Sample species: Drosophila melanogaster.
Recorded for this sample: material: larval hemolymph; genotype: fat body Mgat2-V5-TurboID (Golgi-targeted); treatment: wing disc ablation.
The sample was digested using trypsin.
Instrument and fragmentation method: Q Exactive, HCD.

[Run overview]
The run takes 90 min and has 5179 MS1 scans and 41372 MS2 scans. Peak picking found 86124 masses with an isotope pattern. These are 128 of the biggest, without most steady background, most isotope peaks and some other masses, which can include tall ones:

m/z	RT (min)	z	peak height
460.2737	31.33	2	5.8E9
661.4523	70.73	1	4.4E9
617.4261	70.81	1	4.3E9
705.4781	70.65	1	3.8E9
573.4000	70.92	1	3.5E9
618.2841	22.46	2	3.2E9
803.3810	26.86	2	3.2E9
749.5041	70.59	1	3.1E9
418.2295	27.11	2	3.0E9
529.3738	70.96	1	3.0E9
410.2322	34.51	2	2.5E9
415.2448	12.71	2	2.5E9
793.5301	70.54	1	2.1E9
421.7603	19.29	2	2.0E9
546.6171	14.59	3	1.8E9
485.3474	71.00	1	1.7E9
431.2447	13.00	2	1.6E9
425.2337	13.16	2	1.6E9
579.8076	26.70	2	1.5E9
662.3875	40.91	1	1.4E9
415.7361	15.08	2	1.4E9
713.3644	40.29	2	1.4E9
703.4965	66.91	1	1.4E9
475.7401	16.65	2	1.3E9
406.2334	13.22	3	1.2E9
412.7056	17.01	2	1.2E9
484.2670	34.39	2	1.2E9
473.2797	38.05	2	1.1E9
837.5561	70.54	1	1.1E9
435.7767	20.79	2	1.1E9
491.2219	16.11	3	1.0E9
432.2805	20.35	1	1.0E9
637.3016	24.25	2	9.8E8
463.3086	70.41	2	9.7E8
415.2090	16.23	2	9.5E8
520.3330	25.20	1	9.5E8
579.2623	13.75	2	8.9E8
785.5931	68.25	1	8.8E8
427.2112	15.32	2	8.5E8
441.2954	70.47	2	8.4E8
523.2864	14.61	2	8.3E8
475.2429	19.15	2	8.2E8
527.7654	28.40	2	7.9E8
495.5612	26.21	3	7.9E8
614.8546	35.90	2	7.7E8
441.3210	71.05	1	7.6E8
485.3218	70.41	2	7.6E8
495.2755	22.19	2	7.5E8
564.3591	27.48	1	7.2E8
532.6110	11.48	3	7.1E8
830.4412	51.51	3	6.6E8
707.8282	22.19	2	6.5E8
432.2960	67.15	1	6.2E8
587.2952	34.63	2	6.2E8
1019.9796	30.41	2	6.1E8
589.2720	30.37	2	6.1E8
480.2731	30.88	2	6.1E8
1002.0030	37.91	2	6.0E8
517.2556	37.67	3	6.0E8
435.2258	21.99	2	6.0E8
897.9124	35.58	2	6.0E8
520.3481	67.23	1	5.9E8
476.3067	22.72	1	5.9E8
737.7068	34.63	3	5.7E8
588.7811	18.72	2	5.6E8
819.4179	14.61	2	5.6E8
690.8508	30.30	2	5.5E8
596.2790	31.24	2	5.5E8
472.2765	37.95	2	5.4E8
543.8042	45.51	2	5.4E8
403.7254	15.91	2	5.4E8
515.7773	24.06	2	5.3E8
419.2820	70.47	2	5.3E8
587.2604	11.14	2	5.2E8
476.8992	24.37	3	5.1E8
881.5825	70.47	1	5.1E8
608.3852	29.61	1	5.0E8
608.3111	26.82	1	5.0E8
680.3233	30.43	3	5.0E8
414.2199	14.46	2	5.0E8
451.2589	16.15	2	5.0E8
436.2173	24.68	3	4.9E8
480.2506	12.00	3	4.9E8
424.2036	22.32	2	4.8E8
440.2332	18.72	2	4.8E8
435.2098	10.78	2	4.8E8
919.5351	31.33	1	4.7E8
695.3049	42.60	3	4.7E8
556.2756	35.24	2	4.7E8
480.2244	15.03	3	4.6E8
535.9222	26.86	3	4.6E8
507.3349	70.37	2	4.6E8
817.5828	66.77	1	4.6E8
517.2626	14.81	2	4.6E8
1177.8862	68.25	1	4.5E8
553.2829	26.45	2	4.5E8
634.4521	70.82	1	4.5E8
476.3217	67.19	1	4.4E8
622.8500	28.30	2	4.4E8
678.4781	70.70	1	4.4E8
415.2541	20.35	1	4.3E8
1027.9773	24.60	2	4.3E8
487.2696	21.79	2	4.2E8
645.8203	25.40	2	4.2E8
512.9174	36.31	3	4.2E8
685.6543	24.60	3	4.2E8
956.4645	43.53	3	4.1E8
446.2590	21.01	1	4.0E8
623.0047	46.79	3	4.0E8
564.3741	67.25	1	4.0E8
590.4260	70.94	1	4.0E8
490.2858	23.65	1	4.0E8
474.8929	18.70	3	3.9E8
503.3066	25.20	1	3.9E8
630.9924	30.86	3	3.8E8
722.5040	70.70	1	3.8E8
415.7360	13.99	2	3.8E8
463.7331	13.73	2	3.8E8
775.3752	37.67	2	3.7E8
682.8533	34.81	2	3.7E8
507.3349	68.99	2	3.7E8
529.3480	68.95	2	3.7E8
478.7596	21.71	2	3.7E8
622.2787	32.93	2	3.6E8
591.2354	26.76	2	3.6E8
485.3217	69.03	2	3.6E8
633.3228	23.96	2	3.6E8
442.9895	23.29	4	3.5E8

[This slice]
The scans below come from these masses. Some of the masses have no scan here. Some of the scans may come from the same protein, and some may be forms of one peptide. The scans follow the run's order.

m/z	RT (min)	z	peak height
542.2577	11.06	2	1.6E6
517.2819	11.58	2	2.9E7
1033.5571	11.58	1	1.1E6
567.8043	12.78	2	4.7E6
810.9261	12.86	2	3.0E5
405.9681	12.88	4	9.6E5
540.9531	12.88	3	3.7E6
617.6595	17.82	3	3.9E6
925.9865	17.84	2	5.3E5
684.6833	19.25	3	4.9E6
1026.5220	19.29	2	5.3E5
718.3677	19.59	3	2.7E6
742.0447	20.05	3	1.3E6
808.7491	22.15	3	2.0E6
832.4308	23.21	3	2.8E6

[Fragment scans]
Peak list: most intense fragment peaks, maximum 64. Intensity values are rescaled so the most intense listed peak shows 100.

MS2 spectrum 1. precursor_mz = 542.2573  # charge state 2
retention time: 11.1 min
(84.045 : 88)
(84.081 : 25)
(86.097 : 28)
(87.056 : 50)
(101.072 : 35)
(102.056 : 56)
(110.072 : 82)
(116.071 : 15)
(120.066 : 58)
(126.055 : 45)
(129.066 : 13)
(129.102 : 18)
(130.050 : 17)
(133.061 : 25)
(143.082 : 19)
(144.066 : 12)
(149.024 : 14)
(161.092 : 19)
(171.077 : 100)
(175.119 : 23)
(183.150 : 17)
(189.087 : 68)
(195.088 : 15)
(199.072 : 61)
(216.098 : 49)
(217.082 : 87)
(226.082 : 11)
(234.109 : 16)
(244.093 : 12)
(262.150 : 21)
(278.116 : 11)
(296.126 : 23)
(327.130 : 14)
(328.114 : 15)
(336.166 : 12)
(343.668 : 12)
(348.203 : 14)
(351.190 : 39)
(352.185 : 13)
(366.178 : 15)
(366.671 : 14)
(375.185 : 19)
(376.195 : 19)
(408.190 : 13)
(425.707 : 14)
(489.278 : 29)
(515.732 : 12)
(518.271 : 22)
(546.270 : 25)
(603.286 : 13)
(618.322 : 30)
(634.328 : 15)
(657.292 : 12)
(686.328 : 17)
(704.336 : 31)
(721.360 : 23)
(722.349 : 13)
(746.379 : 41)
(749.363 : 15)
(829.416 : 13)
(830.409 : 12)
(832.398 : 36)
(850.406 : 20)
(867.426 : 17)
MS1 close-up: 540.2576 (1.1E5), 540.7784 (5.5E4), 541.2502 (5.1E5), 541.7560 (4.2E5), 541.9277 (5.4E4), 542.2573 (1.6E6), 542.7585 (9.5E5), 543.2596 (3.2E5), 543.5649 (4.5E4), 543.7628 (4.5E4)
What each peak is: 120.066 (y1+); 234.109 (y2+); 657.292 (y6+); 867.426 (y8+); 217.082 (b2+); 722.349 (b7+); 850.406 (b8+); 425.707 (b8++); 216.098 (y2-H2O+); 199.072 (b2-H2O+); 296.126 (b3-H2O+); 546.270 (b5-H2O+); 603.286 (b6-H2O+); 704.336 (b7-H2O+); 832.398 (b8-H2O+); 102.056 (a1+); 189.087 (a2+); 195.088 (int. HG); 348.203 (int. PLH); 634.328 (int. PLHGTQ); 84.045 (immonium E-H2O); 86.097 (immonium L/I); 87.056 (immonium N); 101.072 (immonium Q); 110.072 (immonium H)
Peptide: ESPLHGTQNT [very high, 99%]
From: Avidin (AVD, P02701, Gallus gallus), a common contaminant

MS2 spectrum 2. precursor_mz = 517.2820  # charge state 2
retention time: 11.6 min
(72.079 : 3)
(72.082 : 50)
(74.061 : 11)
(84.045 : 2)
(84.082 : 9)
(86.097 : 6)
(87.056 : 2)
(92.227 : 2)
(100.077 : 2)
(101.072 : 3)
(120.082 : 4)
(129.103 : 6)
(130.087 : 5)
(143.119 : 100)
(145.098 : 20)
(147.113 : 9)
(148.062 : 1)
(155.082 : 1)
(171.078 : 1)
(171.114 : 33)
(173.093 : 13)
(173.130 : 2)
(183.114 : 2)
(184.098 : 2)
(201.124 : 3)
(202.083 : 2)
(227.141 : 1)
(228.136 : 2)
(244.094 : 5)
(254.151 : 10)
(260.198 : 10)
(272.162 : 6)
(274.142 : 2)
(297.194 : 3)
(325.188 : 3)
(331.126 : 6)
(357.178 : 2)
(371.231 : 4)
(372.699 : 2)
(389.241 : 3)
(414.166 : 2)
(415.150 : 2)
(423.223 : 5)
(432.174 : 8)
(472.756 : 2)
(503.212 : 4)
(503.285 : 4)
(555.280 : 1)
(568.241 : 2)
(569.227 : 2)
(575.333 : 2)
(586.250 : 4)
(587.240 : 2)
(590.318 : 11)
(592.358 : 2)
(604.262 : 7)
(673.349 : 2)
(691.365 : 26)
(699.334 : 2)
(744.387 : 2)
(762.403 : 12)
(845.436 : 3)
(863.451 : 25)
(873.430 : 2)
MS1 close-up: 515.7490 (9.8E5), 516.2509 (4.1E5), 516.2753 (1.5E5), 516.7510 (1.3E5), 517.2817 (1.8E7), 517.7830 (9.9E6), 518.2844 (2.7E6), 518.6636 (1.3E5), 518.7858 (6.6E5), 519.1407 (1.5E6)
What each peak is: 147.113 (y1+); 260.198 (y2+); 389.241 (y3+); 503.285 (y4+); 590.318 (y5+); 691.365 (y6+); 762.403 (y7+); 863.451 (y8+); 171.114 (b2+); 272.162 (b3+); 129.103 (y1-H2O+); 130.087 (y1-NH3+); 371.231 (y3-H2O+); 673.349 (y6-H2O+); 744.387 (y7-H2O+); 372.699 (y7-H2O++); 845.436 (y8-H2O+); 423.223 (y8-H2O++); 472.756 (y9-H2O++); 254.151 (b3-H2O+); 325.188 (b4-H2O+); 143.119 (a2+); 145.098 (int. TA-CO); 155.082 (int. TA-H2O); 173.093 (int. TA); 173.130 (int. VT-CO); 183.114 (int. VT-H2O); 201.124 (int. VT); 202.083 (int. SN); 244.094 (int. NE); 274.142 (int. TAT); 331.126 (int. SNE); 357.178 (int. NEI); 432.174 (int. TSNE); 72.082 (immonium V); 74.061 (immonium T); 84.045 (immonium E-H2O); 84.082 (immonium K-NH3); 86.097 (immonium L/I); 87.056 (immonium N)
Peptide: AVTATSNEIK [very high, 99%]
From: Avidin (AVD, P02701, Gallus gallus), a common contaminant

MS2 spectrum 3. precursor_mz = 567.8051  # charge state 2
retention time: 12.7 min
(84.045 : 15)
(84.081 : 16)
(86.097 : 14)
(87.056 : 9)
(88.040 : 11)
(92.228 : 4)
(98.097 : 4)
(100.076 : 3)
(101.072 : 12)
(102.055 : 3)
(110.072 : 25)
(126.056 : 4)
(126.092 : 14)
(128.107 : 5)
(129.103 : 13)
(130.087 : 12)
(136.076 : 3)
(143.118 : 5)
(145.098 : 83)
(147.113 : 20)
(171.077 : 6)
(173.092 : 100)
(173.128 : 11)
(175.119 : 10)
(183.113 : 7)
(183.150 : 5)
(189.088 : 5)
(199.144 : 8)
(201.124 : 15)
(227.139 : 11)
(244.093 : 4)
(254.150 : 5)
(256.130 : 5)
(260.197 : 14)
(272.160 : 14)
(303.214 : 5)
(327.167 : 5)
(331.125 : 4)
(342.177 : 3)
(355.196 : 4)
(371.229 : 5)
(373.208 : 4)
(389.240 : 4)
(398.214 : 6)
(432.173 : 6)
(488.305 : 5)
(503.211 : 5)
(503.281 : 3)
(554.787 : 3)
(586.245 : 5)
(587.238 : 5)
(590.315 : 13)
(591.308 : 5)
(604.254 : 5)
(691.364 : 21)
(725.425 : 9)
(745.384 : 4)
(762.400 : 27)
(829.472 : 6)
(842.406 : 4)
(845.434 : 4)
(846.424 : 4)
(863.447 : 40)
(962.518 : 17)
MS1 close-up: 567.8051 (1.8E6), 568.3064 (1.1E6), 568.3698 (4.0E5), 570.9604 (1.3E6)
Compared with scan 2, this peptide measures about 101.05 Da heavier. The peaks in common include that scan's y1+, y2+, y3+, y4+, y5+, y6+, y7+ and y8+. Moved by the same mass: that scan's b2+ to 272.160 (b3+ here), b3+ to 373.208 (b4+ here).
What each peak is: 147.113 (y1+); 260.197 (y2+); 389.240 (y3+); 503.281 (y4+); 590.315 (y5+); 691.364 (y6+); 762.400 (y7+); 863.447 (y8+); 962.518 (y9+); 173.092 (b2+); 272.160 (b3+); 373.208 (b4+); 129.103 (y1-H2O+); 130.087 (y1-NH3+); 371.229 (y3-H2O+); 845.434 (y8-H2O+); 846.424 (y8-NH3+); 254.150 (b3-H2O+); 355.196 (b4-H2O+); 145.098 (a2+); 171.077 (int. TS-H2O); 173.128 (int. VT-CO); 183.113 (int. VT-H2O); 189.088 (int. TS); 201.124 (int. VT); 244.093 (int. NE); 331.125 (int. SNE); 432.173 (int. TSNE); 84.045 (immonium E-H2O); 84.081 (immonium K-NH3); 86.097 (immonium L/I); 87.056 (immonium N); 102.055 (immonium E)
Peptide: TAVTATSNEIK [very high, 99%]
From: Avidin (AVD, P02701, Gallus gallus), a common contaminant

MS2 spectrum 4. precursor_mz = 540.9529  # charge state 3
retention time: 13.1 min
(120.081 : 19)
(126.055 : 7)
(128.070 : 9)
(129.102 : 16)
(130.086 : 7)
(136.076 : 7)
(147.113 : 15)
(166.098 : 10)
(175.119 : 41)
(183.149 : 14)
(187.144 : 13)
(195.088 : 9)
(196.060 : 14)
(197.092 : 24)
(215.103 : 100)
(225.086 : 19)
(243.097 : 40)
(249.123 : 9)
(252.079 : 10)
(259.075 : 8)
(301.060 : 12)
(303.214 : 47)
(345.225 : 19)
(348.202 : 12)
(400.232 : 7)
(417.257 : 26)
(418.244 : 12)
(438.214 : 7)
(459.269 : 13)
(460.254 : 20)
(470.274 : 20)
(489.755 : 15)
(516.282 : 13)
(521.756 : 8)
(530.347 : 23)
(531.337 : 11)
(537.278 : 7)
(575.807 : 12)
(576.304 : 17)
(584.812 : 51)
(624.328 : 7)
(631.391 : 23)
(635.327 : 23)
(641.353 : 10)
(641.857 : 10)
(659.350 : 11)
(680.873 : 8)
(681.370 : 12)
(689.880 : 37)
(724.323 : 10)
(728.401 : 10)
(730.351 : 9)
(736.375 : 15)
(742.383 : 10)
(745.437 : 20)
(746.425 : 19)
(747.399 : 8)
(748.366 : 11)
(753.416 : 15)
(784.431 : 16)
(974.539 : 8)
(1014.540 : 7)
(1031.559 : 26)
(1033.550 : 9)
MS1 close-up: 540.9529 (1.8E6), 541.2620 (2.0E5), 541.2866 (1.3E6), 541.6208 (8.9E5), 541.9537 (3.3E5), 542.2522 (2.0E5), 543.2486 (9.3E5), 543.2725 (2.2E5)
What each peak is: 175.119 (y1+); 303.214 (y2+); 417.257 (y3+); 530.347 (y4+); 631.391 (y5+); 745.437 (y6+); 974.539 (y8+); 1031.559 (y9+); 516.282 (y9++); 584.812 (y10++); 641.353 (y11++); 689.880 (y12++); 460.254 (y12+++); 243.097 (b2+); 748.366 (b7+); 400.232 (y3-NH3+); 728.401 (y6-NH3+); 1014.540 (y9-NH3+); 575.807 (y10-H2O++); 576.304 (y10-NH3++); 680.873 (y12-H2O++); 681.370 (y12-NH3++); 225.086 (b2-H2O+); 730.351 (b7-H2O+); 128.070 (a1+); 215.103 (a2+); 195.088 (int. HG); 348.202 (int. PLH); 641.857 (y11++ M+1)
Peptide: (+26)-ESPLHGTQNTINKR [high, 85%]
From: Avidin (AVD, P02701, Gallus gallus), a common contaminant

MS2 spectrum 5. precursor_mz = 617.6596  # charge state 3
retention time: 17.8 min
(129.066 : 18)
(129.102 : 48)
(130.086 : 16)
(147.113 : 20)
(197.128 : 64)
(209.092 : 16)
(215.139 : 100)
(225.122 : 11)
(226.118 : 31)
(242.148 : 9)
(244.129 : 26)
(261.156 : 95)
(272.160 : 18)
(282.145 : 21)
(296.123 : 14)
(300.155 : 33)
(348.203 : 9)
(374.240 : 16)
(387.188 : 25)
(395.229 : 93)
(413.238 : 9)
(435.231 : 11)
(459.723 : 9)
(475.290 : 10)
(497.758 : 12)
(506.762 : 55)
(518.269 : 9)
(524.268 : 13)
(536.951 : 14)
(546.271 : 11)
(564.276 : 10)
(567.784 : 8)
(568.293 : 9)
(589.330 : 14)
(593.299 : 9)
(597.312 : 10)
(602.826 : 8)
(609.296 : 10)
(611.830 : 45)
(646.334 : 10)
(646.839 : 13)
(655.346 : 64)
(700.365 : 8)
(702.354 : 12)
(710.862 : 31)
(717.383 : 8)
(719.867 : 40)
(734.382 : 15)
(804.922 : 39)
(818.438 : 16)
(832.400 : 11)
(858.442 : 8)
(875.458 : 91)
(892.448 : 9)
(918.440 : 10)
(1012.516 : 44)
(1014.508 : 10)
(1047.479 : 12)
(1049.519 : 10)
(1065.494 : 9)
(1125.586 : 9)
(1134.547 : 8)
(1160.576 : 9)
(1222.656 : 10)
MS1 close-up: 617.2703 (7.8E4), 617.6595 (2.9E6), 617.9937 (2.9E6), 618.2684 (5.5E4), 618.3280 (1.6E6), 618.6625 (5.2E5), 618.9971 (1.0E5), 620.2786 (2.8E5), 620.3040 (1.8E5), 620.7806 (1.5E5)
What each peak is: 147.113 (y1+); 261.156 (y2+); 374.240 (y3+); 475.290 (y4+); 589.330 (y5+); 717.383 (y6+); 818.438 (y7+); 875.458 (y8+); 1012.516 (y9+); 506.762 (y9++); 1222.656 (y11+); 611.830 (y11++); 655.346 (y12++); 719.867 (y13++); 804.922 (y14++); 536.951 (y14+++); 413.238 (b3+); 129.102 (y1-H2O+); 130.086 (y1-NH3+); 244.129 (y2-NH3+); 700.365 (y6-NH3+); 497.758 (y9-H2O++); 602.826 (y11-H2O++); 646.839 (y12-NH3++); 710.862 (y13-H2O++); 225.122 (b2-H2O+); 395.229 (b3-H2O+); 524.268 (b4-H2O+); 215.139 (a2+); 272.160 (int. K(ac)E-CO); 282.145 (int. K(ac)E-H2O); 300.155 (int. K(ac)E); 348.203 (int. PLH); 387.188 (int. K(ac)ES)
Peptide: EIK(ac)ESPLHGTQNTINK [very high, 99%]
From: Avidin (AVD, P02701, Gallus gallus), a common contaminant

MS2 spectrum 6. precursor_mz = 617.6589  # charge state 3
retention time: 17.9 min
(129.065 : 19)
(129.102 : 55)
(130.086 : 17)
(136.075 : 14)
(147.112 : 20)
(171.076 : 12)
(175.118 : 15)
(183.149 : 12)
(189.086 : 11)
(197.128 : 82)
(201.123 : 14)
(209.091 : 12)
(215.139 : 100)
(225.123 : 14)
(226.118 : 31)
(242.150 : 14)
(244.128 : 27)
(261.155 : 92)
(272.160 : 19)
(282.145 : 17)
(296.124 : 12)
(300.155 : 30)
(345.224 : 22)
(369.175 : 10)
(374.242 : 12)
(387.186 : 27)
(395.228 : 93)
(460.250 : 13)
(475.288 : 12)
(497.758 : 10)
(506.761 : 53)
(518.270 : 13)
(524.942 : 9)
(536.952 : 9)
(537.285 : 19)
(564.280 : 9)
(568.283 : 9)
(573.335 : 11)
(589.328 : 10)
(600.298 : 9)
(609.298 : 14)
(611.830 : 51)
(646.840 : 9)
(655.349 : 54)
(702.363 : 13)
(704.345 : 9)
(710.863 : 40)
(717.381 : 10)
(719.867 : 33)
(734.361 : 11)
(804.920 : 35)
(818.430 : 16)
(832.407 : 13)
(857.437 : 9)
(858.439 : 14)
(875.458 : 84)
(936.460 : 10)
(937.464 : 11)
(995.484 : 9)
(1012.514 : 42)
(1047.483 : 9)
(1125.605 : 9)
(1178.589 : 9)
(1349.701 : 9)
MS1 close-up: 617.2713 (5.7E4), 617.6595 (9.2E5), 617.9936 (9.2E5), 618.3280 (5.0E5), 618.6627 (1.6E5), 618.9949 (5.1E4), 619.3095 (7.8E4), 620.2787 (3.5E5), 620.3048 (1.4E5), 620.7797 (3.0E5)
The same precursor as scan 5 and at about the same time. The peaks in common include scan 5's y8+, y9+, y9++, y11++, y12++, y13++, y14++ and y14+++.
What each peak is: 147.112 (y1+); 261.155 (y2+); 374.242 (y3+); 475.288 (y4+); 589.328 (y5+); 717.381 (y6+); 818.430 (y7+); 875.458 (y8+); 1012.514 (y9+); 506.761 (y9++); 1125.605 (y10+); 611.830 (y11++); 655.349 (y12++); 719.867 (y13++); 804.920 (y14++); 536.952 (y14+++); 129.102 (y1-H2O+); 130.086 (y1-NH3+); 244.128 (y2-NH3+); 857.437 (y8-H2O+); 858.439 (y8-NH3+); 995.484 (y9-NH3+); 497.758 (y9-H2O++); 646.840 (y12-NH3++); 710.863 (y13-H2O++); 225.123 (b2-H2O+); 395.228 (b3-H2O+); 215.139 (a2+); 272.160 (int. K(ac)E-CO); 282.145 (int. K(ac)E-H2O); 300.155 (int. K(ac)E); 369.175 (int. K(ac)ES-H2O); 387.186 (int. K(ac)ES)
Peptide: EIK(ac)ESPLHGTQNTINK [very high, 99%]
From: Avidin (AVD, P02701, Gallus gallus), a common contaminant

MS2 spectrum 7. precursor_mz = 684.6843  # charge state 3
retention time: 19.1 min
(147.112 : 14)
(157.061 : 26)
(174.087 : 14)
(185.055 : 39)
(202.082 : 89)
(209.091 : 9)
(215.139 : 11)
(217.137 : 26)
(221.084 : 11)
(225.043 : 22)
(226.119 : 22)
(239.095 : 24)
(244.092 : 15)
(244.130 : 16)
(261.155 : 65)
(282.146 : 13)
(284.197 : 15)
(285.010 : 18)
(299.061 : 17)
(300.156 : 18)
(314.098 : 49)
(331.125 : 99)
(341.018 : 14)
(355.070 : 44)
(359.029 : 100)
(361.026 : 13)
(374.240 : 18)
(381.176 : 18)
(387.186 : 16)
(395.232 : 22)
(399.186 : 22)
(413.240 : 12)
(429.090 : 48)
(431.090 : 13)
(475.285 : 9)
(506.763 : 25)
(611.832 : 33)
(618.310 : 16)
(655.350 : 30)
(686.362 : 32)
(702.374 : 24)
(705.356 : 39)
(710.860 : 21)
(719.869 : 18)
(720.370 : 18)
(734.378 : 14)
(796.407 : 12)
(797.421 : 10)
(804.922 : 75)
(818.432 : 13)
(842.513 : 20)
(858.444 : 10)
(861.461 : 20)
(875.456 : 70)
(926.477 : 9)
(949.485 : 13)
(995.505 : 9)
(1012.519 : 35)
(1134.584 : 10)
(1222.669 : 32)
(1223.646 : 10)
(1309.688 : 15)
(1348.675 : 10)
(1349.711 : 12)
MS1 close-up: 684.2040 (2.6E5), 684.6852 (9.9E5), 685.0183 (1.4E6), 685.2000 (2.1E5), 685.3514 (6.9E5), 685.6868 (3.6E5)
Against scan 5, this peptide measures about 201.07 Da heavier. The peaks in common include scan 5's y8+, y9+, y9++, y11+, y11++, y12++, y13++ and y14++.
What each peak is: 147.112 (y1+); 261.155 (y2+); 374.240 (y3+); 475.285 (y4+); 818.432 (y7+); 875.456 (y8+); 1012.519 (y9+); 506.763 (y9++); 1222.669 (y11+); 611.832 (y11++); 1309.688 (y12+); 655.350 (y12++); 719.869 (y13++); 804.922 (y14++); 861.461 (y15++); 202.082 (b2+); 331.125 (b3+); 244.130 (y2-NH3+); 710.860 (y13-H2O++); 796.407 (y14-NH3++); 185.055 (b2-NH3+); 314.098 (b3-NH3+); 174.087 (a2+); 215.139 (int. TI); 244.092 (int. NE); 282.146 (int. K(ac)E-H2O); 284.197 (int. IK(ac)); 300.156 (int. K(ac)E); 387.186 (int. K(ac)ES); 395.232 (int. EIK(ac)-H2O); 413.240 (int. EIK(ac)); 720.370 (y13++ M+1)
Peptide: SNEIK(ac)ESPLHGTQNTINK [very high, 99%]
From: Avidin (AVD, P02701, Gallus gallus), a common contaminant

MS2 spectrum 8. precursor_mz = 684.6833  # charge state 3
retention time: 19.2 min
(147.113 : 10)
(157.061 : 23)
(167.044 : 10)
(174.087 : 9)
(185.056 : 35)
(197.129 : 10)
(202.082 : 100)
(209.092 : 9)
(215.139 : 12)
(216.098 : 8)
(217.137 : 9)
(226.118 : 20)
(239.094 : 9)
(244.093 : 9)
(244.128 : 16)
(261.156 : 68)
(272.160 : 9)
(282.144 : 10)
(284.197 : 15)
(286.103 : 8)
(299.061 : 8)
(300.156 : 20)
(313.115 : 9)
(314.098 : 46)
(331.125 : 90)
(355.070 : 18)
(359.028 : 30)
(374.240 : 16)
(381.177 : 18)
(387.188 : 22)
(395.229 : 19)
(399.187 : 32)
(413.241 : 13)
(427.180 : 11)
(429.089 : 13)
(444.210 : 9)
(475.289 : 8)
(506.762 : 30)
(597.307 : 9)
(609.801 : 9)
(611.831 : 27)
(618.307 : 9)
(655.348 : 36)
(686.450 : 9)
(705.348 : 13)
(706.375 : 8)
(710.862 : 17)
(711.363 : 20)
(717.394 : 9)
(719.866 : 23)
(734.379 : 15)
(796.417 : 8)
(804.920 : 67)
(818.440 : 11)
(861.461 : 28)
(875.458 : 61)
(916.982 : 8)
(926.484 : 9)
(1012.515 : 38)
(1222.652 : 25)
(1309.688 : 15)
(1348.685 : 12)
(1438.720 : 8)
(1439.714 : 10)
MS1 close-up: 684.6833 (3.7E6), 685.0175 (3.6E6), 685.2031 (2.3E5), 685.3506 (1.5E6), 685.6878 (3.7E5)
The same precursor as scan 7 and at about the same time. Shared peaks include scan 7's y9++, y11+, y11++, y12+, y12++, y13++, y14++ and y15++.
What each peak is: 147.113 (y1+); 261.156 (y2+); 374.240 (y3+); 475.289 (y4+); 717.394 (y6+); 818.440 (y7+); 875.458 (y8+); 1012.515 (y9+); 506.762 (y9++); 1222.652 (y11+); 611.831 (y11++); 1309.688 (y12+); 655.348 (y12++); 1438.720 (y13+); 719.866 (y13++); 804.920 (y14++); 861.461 (y15++); 202.082 (b2+); 331.125 (b3+); 444.210 (b4+); 244.128 (y2-NH3+); 710.862 (y13-H2O++); 916.982 (y16-H2O++); 185.056 (b2-NH3+); 313.115 (b3-H2O+); 314.098 (b3-NH3+); 427.180 (b4-NH3+); 174.087 (a2+); 197.129 (int. TI-H2O); 215.139 (int. TI); 216.098 (int. NT); 244.093 (int. NE); 272.160 (int. K(ac)E-CO); 282.144 (int. K(ac)E-H2O); 284.197 (int. IK(ac)); 300.156 (int. K(ac)E); 387.188 (int. K(ac)ES); 395.229 (int. EIK(ac)-H2O); 413.241 (int. EIK(ac)); 711.363 (y13-H2O++ M+1); 1439.714 (y13+ M+1)
Peptide: SNEIK(ac)ESPLHGTQNTINK [very high, 99%]
From: Avidin (AVD, P02701, Gallus gallus), a common contaminant

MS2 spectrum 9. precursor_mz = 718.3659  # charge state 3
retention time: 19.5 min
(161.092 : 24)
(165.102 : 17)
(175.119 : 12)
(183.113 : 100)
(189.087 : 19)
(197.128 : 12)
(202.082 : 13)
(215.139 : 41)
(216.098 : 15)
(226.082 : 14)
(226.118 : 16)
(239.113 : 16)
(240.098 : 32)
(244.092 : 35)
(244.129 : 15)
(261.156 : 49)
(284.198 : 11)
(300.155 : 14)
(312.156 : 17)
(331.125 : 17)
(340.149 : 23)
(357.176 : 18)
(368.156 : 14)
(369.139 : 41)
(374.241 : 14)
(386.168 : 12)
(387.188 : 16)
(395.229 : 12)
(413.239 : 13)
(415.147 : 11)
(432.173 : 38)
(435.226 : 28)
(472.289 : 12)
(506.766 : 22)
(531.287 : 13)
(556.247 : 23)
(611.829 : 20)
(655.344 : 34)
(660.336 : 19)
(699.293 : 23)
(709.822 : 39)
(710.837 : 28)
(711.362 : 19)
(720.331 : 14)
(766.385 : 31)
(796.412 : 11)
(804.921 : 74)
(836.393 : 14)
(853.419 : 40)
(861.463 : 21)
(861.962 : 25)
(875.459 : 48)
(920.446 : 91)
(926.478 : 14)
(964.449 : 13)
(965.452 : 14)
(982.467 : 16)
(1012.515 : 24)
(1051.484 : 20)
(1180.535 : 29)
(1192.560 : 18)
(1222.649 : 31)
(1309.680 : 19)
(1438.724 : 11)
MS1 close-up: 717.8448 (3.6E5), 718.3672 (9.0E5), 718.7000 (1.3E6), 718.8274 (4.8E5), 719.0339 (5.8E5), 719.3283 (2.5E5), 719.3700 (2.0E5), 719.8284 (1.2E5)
Against scan 7, the neutral mass is about 101.04 Da heavier. The peaks in common include scan 7's y9+, y9++, y11+, y11++, y12+, y12++, y14++ and y15++. Moved by the same mass: scan 7's b3+ to 432.173 (b4+ here).
What each peak is: 261.156 (y2+); 374.241 (y3+); 875.459 (y8+); 1012.515 (y9+); 506.766 (y9++); 1222.649 (y11+); 611.829 (y11++); 1309.680 (y12+); 655.344 (y12++); 1438.724 (y13+); 804.921 (y14++); 861.463 (y15++); 189.087 (b2+); 432.173 (b4+); 244.129 (y2-NH3+); 711.362 (y13-NH3++); 796.412 (y14-NH3++); 415.147 (b4-NH3+); 161.092 (a2+); 331.125 (int. SNE); 357.176 (int. NEI); 387.188 (int. K(ac)ES); 395.229 (int. EIK(ac)-H2O); 413.239 (int. EIK(ac)); 861.962 (y15++ M+1)
Peptide: TSNEIK(ac)ESPLHGTQNTINK [very high, 99%]
From: Avidin (AVD, P02701, Gallus gallus), a common contaminant

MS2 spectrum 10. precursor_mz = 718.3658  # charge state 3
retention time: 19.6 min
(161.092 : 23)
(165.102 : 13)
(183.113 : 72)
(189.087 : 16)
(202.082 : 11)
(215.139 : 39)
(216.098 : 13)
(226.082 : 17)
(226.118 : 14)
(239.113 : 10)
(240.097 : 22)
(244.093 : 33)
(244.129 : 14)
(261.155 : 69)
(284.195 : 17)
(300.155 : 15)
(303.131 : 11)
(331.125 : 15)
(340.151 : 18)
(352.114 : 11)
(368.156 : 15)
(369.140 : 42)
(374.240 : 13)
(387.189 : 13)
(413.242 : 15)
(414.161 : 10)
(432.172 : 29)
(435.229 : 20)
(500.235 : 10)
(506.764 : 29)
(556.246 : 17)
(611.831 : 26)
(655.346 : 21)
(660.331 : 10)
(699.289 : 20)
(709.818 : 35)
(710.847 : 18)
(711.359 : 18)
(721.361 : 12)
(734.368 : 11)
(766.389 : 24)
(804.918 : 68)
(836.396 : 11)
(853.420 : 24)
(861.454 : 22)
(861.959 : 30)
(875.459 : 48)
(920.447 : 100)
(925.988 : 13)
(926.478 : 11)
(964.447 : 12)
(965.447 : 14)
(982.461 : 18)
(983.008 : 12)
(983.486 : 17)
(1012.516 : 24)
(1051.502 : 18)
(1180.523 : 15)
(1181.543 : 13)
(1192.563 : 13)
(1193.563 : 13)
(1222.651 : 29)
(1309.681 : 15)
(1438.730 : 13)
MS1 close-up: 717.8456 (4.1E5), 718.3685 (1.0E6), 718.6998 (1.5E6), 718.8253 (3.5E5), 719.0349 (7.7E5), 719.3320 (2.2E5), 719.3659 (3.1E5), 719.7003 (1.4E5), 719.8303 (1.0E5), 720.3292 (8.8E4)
Same precursor as scan 9 and at about the same time. Shared peaks include that scan's y9++, y11+, y11++, y12+, y12++, y13+, y14++ and y15++.
What each peak is: 261.155 (y2+); 374.240 (y3+); 875.459 (y8+); 1012.516 (y9+); 506.764 (y9++); 1222.651 (y11+); 611.831 (y11++); 1309.681 (y12+); 655.346 (y12++); 1438.730 (y13+); 804.918 (y14++); 861.454 (y15++); 925.988 (y16++); 983.008 (y17++); 189.087 (b2+); 303.131 (b3+); 432.172 (b4+); 244.129 (y2-NH3+); 711.359 (y13-NH3++); 414.161 (b4-H2O+); 161.092 (a2+); 331.125 (int. SNE); 387.189 (int. K(ac)ES); 413.242 (int. EIK(ac)); 861.959 (y15++ M+1)
Peptide: TSNEIK(ac)ESPLHGTQNTINK [very high, 99%]
From: Avidin (AVD, P02701, Gallus gallus), a common contaminant

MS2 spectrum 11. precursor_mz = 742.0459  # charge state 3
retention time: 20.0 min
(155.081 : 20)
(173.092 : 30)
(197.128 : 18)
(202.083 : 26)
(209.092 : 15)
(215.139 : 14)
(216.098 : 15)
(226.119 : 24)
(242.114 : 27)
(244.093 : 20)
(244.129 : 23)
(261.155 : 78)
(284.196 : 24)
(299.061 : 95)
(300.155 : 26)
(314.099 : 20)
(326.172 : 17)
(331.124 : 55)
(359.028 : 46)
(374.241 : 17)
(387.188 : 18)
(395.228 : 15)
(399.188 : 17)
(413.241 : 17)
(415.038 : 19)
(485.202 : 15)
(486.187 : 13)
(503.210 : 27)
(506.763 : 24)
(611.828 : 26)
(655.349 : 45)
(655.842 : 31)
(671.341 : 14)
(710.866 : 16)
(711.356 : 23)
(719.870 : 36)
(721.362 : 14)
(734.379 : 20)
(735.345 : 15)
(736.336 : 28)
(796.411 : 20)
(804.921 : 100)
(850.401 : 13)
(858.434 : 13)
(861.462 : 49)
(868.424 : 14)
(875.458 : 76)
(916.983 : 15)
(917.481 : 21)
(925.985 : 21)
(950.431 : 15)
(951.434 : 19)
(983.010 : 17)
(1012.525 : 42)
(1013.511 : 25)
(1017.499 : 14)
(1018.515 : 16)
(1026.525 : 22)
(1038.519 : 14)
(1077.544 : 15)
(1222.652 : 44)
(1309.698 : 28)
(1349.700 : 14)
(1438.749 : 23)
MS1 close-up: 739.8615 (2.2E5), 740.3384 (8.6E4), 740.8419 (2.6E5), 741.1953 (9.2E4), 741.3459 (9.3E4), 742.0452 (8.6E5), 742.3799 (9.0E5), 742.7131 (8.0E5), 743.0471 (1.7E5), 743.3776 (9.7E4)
Compared with scan 9, the neutral mass is about 71.04 Da heavier. Recurring here: that scan's y9++, y11+, y11++, y12+, y12++, y13+, y14++ and y15++. Shifted by that mass: that scan's b4+ to 503.210 (b5+ here).
What each peak is: 261.155 (y2+); 374.241 (y3+); 875.458 (y8+); 1012.525 (y9+); 506.763 (y9++); 1222.652 (y11+); 611.828 (y11++); 1309.698 (y12+); 655.349 (y12++); 1438.749 (y13+); 719.870 (y13++); 804.921 (y14++); 861.462 (y15++); 925.985 (y16++); 983.010 (y17++); 1026.525 (y18++); 173.092 (b2+); 503.210 (b5+); 244.129 (y2-NH3+); 858.434 (y8-NH3+); 710.866 (y13-H2O++); 711.356 (y13-NH3++); 796.411 (y14-NH3++); 916.983 (y16-H2O++); 917.481 (y16-NH3++); 155.081 (b2-H2O+); 242.114 (b3-H2O+); 485.202 (b5-H2O+); 486.187 (b5-NH3+); 197.128 (int. TI-H2O); 202.083 (int. SN); 215.139 (int. TI); 216.098 (int. NT); 244.093 (int. NE); 284.196 (int. IK(ac)); 300.155 (int. K(ac)E); 331.124 (int. SNE); 387.188 (int. K(ac)ES); 395.228 (int. EIK(ac)-H2O); 413.241 (int. EIK(ac))
Peptide: ATSNEIK(ac)ESPLHGTQNTINK [very high, 99%]
From: Avidin (AVD, P02701, Gallus gallus), a common contaminant

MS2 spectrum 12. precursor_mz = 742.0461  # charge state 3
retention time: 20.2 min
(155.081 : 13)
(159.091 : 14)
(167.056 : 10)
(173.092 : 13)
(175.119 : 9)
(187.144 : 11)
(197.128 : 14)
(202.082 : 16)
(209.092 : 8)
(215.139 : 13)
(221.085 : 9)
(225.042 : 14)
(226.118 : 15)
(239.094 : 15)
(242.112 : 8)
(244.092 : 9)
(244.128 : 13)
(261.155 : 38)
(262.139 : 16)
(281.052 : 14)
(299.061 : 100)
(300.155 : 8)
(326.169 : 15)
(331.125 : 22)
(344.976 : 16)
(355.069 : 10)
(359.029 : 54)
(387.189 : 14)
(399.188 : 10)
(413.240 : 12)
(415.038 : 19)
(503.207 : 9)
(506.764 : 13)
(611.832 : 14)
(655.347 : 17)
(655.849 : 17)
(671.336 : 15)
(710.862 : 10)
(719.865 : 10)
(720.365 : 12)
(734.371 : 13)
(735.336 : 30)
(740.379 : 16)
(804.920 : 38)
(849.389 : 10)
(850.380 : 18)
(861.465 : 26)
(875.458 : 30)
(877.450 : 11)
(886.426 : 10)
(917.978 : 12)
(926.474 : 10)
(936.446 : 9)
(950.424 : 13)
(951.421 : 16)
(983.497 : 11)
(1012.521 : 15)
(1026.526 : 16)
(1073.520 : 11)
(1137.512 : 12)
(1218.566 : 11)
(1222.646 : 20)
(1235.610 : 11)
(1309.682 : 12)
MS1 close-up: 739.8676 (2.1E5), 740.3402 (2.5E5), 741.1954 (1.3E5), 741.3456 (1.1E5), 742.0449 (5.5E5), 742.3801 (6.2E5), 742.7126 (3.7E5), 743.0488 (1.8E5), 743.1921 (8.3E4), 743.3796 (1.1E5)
The same precursor as scan 11 and at about the same time. The peaks in common include scan 11's y11+, y11++, y12+, y12++, y13++, y14++, y15++ and y18++.
What each peak is: 261.155 (y2+); 875.458 (y8+); 1012.521 (y9+); 506.764 (y9++); 1222.646 (y11+); 611.832 (y11++); 1309.682 (y12+); 655.347 (y12++); 719.865 (y13++); 804.920 (y14++); 861.465 (y15++); 1026.526 (y18++); 173.092 (b2+); 503.207 (b5+); 244.128 (y2-NH3+); 710.862 (y13-H2O++); 155.081 (b2-H2O+); 242.112 (b3-H2O+); 331.125 (int. SNE); 387.189 (int. K(ac)ES); 413.240 (int. EIK(ac)); 655.849 (y12++ M+1); 720.365 (y13++ M+1)
Peptide: ATSNEIK(ac)ESPLHGTQNTINK [high, 90%]
From: Avidin (AVD, P02701, Gallus gallus), a common contaminant

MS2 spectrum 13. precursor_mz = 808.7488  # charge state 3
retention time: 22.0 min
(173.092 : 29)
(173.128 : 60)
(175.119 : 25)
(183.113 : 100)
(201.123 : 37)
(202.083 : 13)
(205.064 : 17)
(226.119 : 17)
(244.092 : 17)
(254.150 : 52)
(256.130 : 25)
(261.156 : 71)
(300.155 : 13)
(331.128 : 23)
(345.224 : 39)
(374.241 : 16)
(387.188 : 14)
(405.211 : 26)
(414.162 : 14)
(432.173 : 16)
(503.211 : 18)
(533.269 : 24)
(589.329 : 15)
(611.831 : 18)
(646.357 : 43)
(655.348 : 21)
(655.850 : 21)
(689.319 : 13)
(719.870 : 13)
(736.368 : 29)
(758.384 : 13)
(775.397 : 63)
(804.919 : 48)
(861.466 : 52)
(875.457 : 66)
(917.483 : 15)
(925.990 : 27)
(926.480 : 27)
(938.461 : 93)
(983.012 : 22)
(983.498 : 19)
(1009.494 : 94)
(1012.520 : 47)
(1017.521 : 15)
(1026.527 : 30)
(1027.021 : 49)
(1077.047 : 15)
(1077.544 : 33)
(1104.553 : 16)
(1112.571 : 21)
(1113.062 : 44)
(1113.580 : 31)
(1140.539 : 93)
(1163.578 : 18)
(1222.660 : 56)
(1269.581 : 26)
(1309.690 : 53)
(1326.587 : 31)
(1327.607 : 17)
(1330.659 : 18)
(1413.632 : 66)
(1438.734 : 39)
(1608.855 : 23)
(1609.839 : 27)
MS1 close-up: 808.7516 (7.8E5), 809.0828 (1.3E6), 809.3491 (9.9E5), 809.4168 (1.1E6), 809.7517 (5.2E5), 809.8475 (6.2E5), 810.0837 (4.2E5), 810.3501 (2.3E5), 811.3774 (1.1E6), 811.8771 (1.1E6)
Compared with scan 12, the neutral mass is about 200.11 Da heavier. Shared peaks include that scan's y11+, y11++, y12+, y12++, y13++, y14++, y15++ and y18++.
What each peak is: 261.156 (y2+); 374.241 (y3+); 589.329 (y5+); 875.457 (y8+); 1012.520 (y9+); 1222.660 (y11+); 611.831 (y11++); 1309.690 (y12+); 655.348 (y12++); 1438.734 (y13+); 719.870 (y13++); 1608.855 (y14+); 804.919 (y14++); 861.466 (y15++); 925.990 (y16++); 983.012 (y17++); 1026.527 (y18++); 1077.047 (y19++); 1112.571 (y20++); 201.123 (b2+); 775.397 (b14++); 917.483 (y16-NH3++); 1017.521 (y18-H2O++); 183.113 (b2-H2O+); 254.150 (b3-H2O+); 173.128 (a2+); 173.092 (int. TA); 202.083 (int. SN); 244.092 (int. NE); 300.155 (int. K(ac)E); 331.128 (int. SNE); 387.188 (int. K(ac)ES); 432.173 (int. TSNE); 655.850 (y12++ M+1); 1027.021 (y18++ M+1); 1077.544 (y19++ M+1)
Peptide: VTATSNEIK(ac)ESPLHGTQNTINK [very high, 99%]
From: Avidin (AVD, P02701, Gallus gallus), a common contaminant

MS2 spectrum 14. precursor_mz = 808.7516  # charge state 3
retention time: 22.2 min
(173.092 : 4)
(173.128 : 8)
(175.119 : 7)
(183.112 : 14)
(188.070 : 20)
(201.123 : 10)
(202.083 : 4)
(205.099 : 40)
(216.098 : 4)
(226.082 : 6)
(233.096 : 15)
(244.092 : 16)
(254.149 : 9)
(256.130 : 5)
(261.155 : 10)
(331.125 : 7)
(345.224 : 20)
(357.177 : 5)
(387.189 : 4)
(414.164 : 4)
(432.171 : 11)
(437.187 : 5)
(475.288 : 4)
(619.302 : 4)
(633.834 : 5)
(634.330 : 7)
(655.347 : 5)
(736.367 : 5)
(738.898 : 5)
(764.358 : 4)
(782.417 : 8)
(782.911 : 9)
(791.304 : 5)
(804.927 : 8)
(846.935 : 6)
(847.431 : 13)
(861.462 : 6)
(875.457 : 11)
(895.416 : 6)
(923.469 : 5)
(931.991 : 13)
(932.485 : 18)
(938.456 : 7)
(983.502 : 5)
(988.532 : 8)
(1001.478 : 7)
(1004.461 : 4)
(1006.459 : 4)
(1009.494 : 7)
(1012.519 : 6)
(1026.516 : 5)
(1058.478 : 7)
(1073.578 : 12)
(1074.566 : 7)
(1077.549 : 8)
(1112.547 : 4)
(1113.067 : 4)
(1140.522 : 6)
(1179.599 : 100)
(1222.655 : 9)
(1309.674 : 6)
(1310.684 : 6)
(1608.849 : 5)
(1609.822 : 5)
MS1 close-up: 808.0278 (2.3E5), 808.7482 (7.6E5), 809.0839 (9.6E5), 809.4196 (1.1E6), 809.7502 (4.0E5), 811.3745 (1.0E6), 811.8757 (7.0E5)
Same precursor as scan 13 and at about the same time. The peaks in common include that scan's y11+, y12+, y12++, y14+, y14++, y15++, y18++ and y20++.
What each peak is: 261.155 (y2+); 475.288 (y4+); 875.457 (y8+); 1012.519 (y9+); 1222.655 (y11+); 1309.674 (y12+); 655.347 (y12++); 1608.849 (y14+); 804.927 (y14++); 861.462 (y15++); 1026.516 (y18++); 1112.547 (y20++); 201.123 (b2+); 183.112 (b2-H2O+); 254.149 (b3-H2O+); 173.128 (a2+); 1310.684 (y12+ M+1)
Peptide: VTATSNEIK(ac)ESPLHGTQNTINK [high, 90%]
From: Avidin (AVD, P02701, Gallus gallus), a common contaminant

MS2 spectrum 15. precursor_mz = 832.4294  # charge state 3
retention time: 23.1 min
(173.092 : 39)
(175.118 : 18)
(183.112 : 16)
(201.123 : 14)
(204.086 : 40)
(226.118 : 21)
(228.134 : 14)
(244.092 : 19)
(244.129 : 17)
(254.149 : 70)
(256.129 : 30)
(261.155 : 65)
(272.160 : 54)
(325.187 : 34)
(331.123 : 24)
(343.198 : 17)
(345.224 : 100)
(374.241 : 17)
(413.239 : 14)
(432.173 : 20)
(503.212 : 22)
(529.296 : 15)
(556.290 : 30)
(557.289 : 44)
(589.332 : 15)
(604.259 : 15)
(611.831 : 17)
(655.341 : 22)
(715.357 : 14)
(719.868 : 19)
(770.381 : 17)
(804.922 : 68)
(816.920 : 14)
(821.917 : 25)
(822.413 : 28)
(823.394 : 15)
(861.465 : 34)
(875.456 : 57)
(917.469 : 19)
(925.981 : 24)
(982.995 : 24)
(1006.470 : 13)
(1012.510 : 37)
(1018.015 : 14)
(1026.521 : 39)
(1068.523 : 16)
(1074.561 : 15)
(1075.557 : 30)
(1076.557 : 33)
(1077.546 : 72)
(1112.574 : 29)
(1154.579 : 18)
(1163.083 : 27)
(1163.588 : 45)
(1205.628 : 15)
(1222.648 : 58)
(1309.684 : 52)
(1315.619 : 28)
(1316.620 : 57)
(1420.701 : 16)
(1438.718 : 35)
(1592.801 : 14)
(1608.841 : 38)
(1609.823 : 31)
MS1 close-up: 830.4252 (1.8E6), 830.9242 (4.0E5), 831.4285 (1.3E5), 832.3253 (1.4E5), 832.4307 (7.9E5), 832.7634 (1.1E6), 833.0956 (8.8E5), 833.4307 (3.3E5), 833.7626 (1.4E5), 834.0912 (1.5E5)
Against scan 14, the neutral mass is about 71.03 Da heavier. Recurring here: that scan's y9+, y11+, y12+, y12++, y14+, y14++, y15++ and y18++. Shifted by that mass: that scan's b2+ to 272.160 (b3+ here).
What each peak is: 261.155 (y2+); 374.241 (y3+); 589.332 (y5+); 875.456 (y8+); 1012.510 (y9+); 1222.648 (y11+); 611.831 (y11++); 1309.684 (y12+); 655.341 (y12++); 1438.718 (y13+); 719.868 (y13++); 1608.841 (y14+); 804.922 (y14++); 861.465 (y15++); 925.981 (y16++); 982.995 (y17++); 1026.521 (y18++); 1112.574 (y20++); 1163.083 (y21++); 272.160 (b3+); 343.198 (b4+); 244.129 (y2-NH3+); 1205.628 (y11-NH3+); 1420.701 (y13-H2O+); 917.469 (y16-NH3++); 1018.015 (y18-NH3++); 1068.523 (y19-NH3++); 1154.579 (y21-NH3++); 254.149 (b3-H2O+); 325.187 (b4-H2O+); 173.092 (int. TA); 183.112 (int. VT-H2O); 201.123 (int. VT); 228.134 (int. IN); 244.092 (int. NE); 331.123 (int. SNE); 413.239 (int. EIK(ac)); 432.173 (int. TSNE); 1163.588 (y21++ M+1)
Peptide: AVTATSNEIK(ac)ESPLHGTQNTINK [very high, 99%]
From: Avidin (AVD, P02701, Gallus gallus), a common contaminant

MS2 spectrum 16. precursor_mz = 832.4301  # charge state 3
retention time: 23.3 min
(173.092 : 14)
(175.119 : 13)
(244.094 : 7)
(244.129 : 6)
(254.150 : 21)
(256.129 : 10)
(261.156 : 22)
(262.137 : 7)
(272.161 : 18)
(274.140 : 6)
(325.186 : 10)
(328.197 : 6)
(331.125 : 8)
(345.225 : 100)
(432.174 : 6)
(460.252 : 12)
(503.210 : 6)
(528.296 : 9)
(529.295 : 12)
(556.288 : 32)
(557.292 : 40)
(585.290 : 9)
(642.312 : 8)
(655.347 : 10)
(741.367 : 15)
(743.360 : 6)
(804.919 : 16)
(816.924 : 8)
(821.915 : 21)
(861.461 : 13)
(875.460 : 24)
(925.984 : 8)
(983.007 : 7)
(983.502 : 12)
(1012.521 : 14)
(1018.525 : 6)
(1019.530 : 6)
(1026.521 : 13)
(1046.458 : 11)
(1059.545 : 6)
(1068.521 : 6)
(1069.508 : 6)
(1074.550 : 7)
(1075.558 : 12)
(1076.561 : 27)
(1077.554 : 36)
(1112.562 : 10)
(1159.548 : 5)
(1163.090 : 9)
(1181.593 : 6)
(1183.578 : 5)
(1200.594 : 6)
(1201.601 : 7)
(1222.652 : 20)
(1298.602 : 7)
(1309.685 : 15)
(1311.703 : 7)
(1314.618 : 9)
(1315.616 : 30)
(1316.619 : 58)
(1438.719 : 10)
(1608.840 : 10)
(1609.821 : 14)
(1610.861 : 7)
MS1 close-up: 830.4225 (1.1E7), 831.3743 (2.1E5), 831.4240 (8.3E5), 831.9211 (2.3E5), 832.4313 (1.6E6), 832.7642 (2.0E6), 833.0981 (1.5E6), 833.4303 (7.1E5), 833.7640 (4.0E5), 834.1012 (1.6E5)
The same precursor as scan 15 and at about the same time. Recurring here: that scan's y14+, y14++, y15++, y16++, y17++, y18++, y20++ and y21++.
What each peak is: 261.156 (y2+); 875.460 (y8+); 1012.521 (y9+); 1222.652 (y11+); 1309.685 (y12+); 655.347 (y12++); 1438.719 (y13+); 1608.840 (y14+); 804.919 (y14++); 861.461 (y15++); 925.984 (y16++); 983.007 (y17++); 1026.521 (y18++); 1112.562 (y20++); 1163.090 (y21++); 272.161 (b3+); 244.129 (y2-NH3+); 1068.521 (y19-NH3++); 254.150 (b3-H2O+); 325.186 (b4-H2O+); 585.290 (b11-NH3++); 256.129 (int. TAT-H2O); 274.140 (int. TAT); 331.125 (int. SNE); 432.174 (int. TSNE); 983.502 (y17++ M+1)
Peptide: AVTATSNEIK(ac)ESPLHGTQNTINK [very high, 99%]
From: Avidin (AVD, P02701, Gallus gallus), a common contaminant

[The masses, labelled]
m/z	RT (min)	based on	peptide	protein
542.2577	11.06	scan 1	ESPLHGTQNT	AVD of Gallus gallus, a contaminant
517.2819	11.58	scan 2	AVTATSNEIK	AVD of Gallus gallus, a contaminant
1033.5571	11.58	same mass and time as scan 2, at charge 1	AVTATSNEIK	AVD of Gallus gallus, a contaminant
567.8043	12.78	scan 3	TAVTATSNEIK	AVD of Gallus gallus, a contaminant
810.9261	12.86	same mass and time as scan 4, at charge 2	(+26)-ESPLHGTQNTINKR	AVD of Gallus gallus, a contaminant
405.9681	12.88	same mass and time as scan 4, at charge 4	(+26)-ESPLHGTQNTINKR	AVD of Gallus gallus, a contaminant
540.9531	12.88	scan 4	(+26)-ESPLHGTQNTINKR	AVD of Gallus gallus, a contaminant
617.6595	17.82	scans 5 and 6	EIK(ac)ESPLHGTQNTINK	AVD of Gallus gallus, a contaminant
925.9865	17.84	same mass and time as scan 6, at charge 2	EIK(ac)ESPLHGTQNTINK	AVD of Gallus gallus, a contaminant
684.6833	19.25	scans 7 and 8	SNEIK(ac)ESPLHGTQNTINK	AVD of Gallus gallus, a contaminant
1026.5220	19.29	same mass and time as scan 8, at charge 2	SNEIK(ac)ESPLHGTQNTINK	AVD of Gallus gallus, a contaminant
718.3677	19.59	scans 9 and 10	TSNEIK(ac)ESPLHGTQNTINK	AVD of Gallus gallus, a contaminant
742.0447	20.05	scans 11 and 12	ATSNEIK(ac)ESPLHGTQNTINK	AVD of Gallus gallus, a contaminant
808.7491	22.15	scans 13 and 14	VTATSNEIK(ac)ESPLHGTQNTINK	AVD of Gallus gallus, a contaminant
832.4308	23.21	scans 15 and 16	AVTATSNEIK(ac)ESPLHGTQNTINK	AVD of Gallus gallus, a contaminant

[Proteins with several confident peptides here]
- Scans 1, 2, 3, 4, 5, 6, 7, 8, 9, 10, 11, 12, 13, 14, 15 and 16: 10 peptides of Avidin (AVD, P02701, Gallus gallus), a common contaminant. These scans cover residues 59-83 of its 152 residues.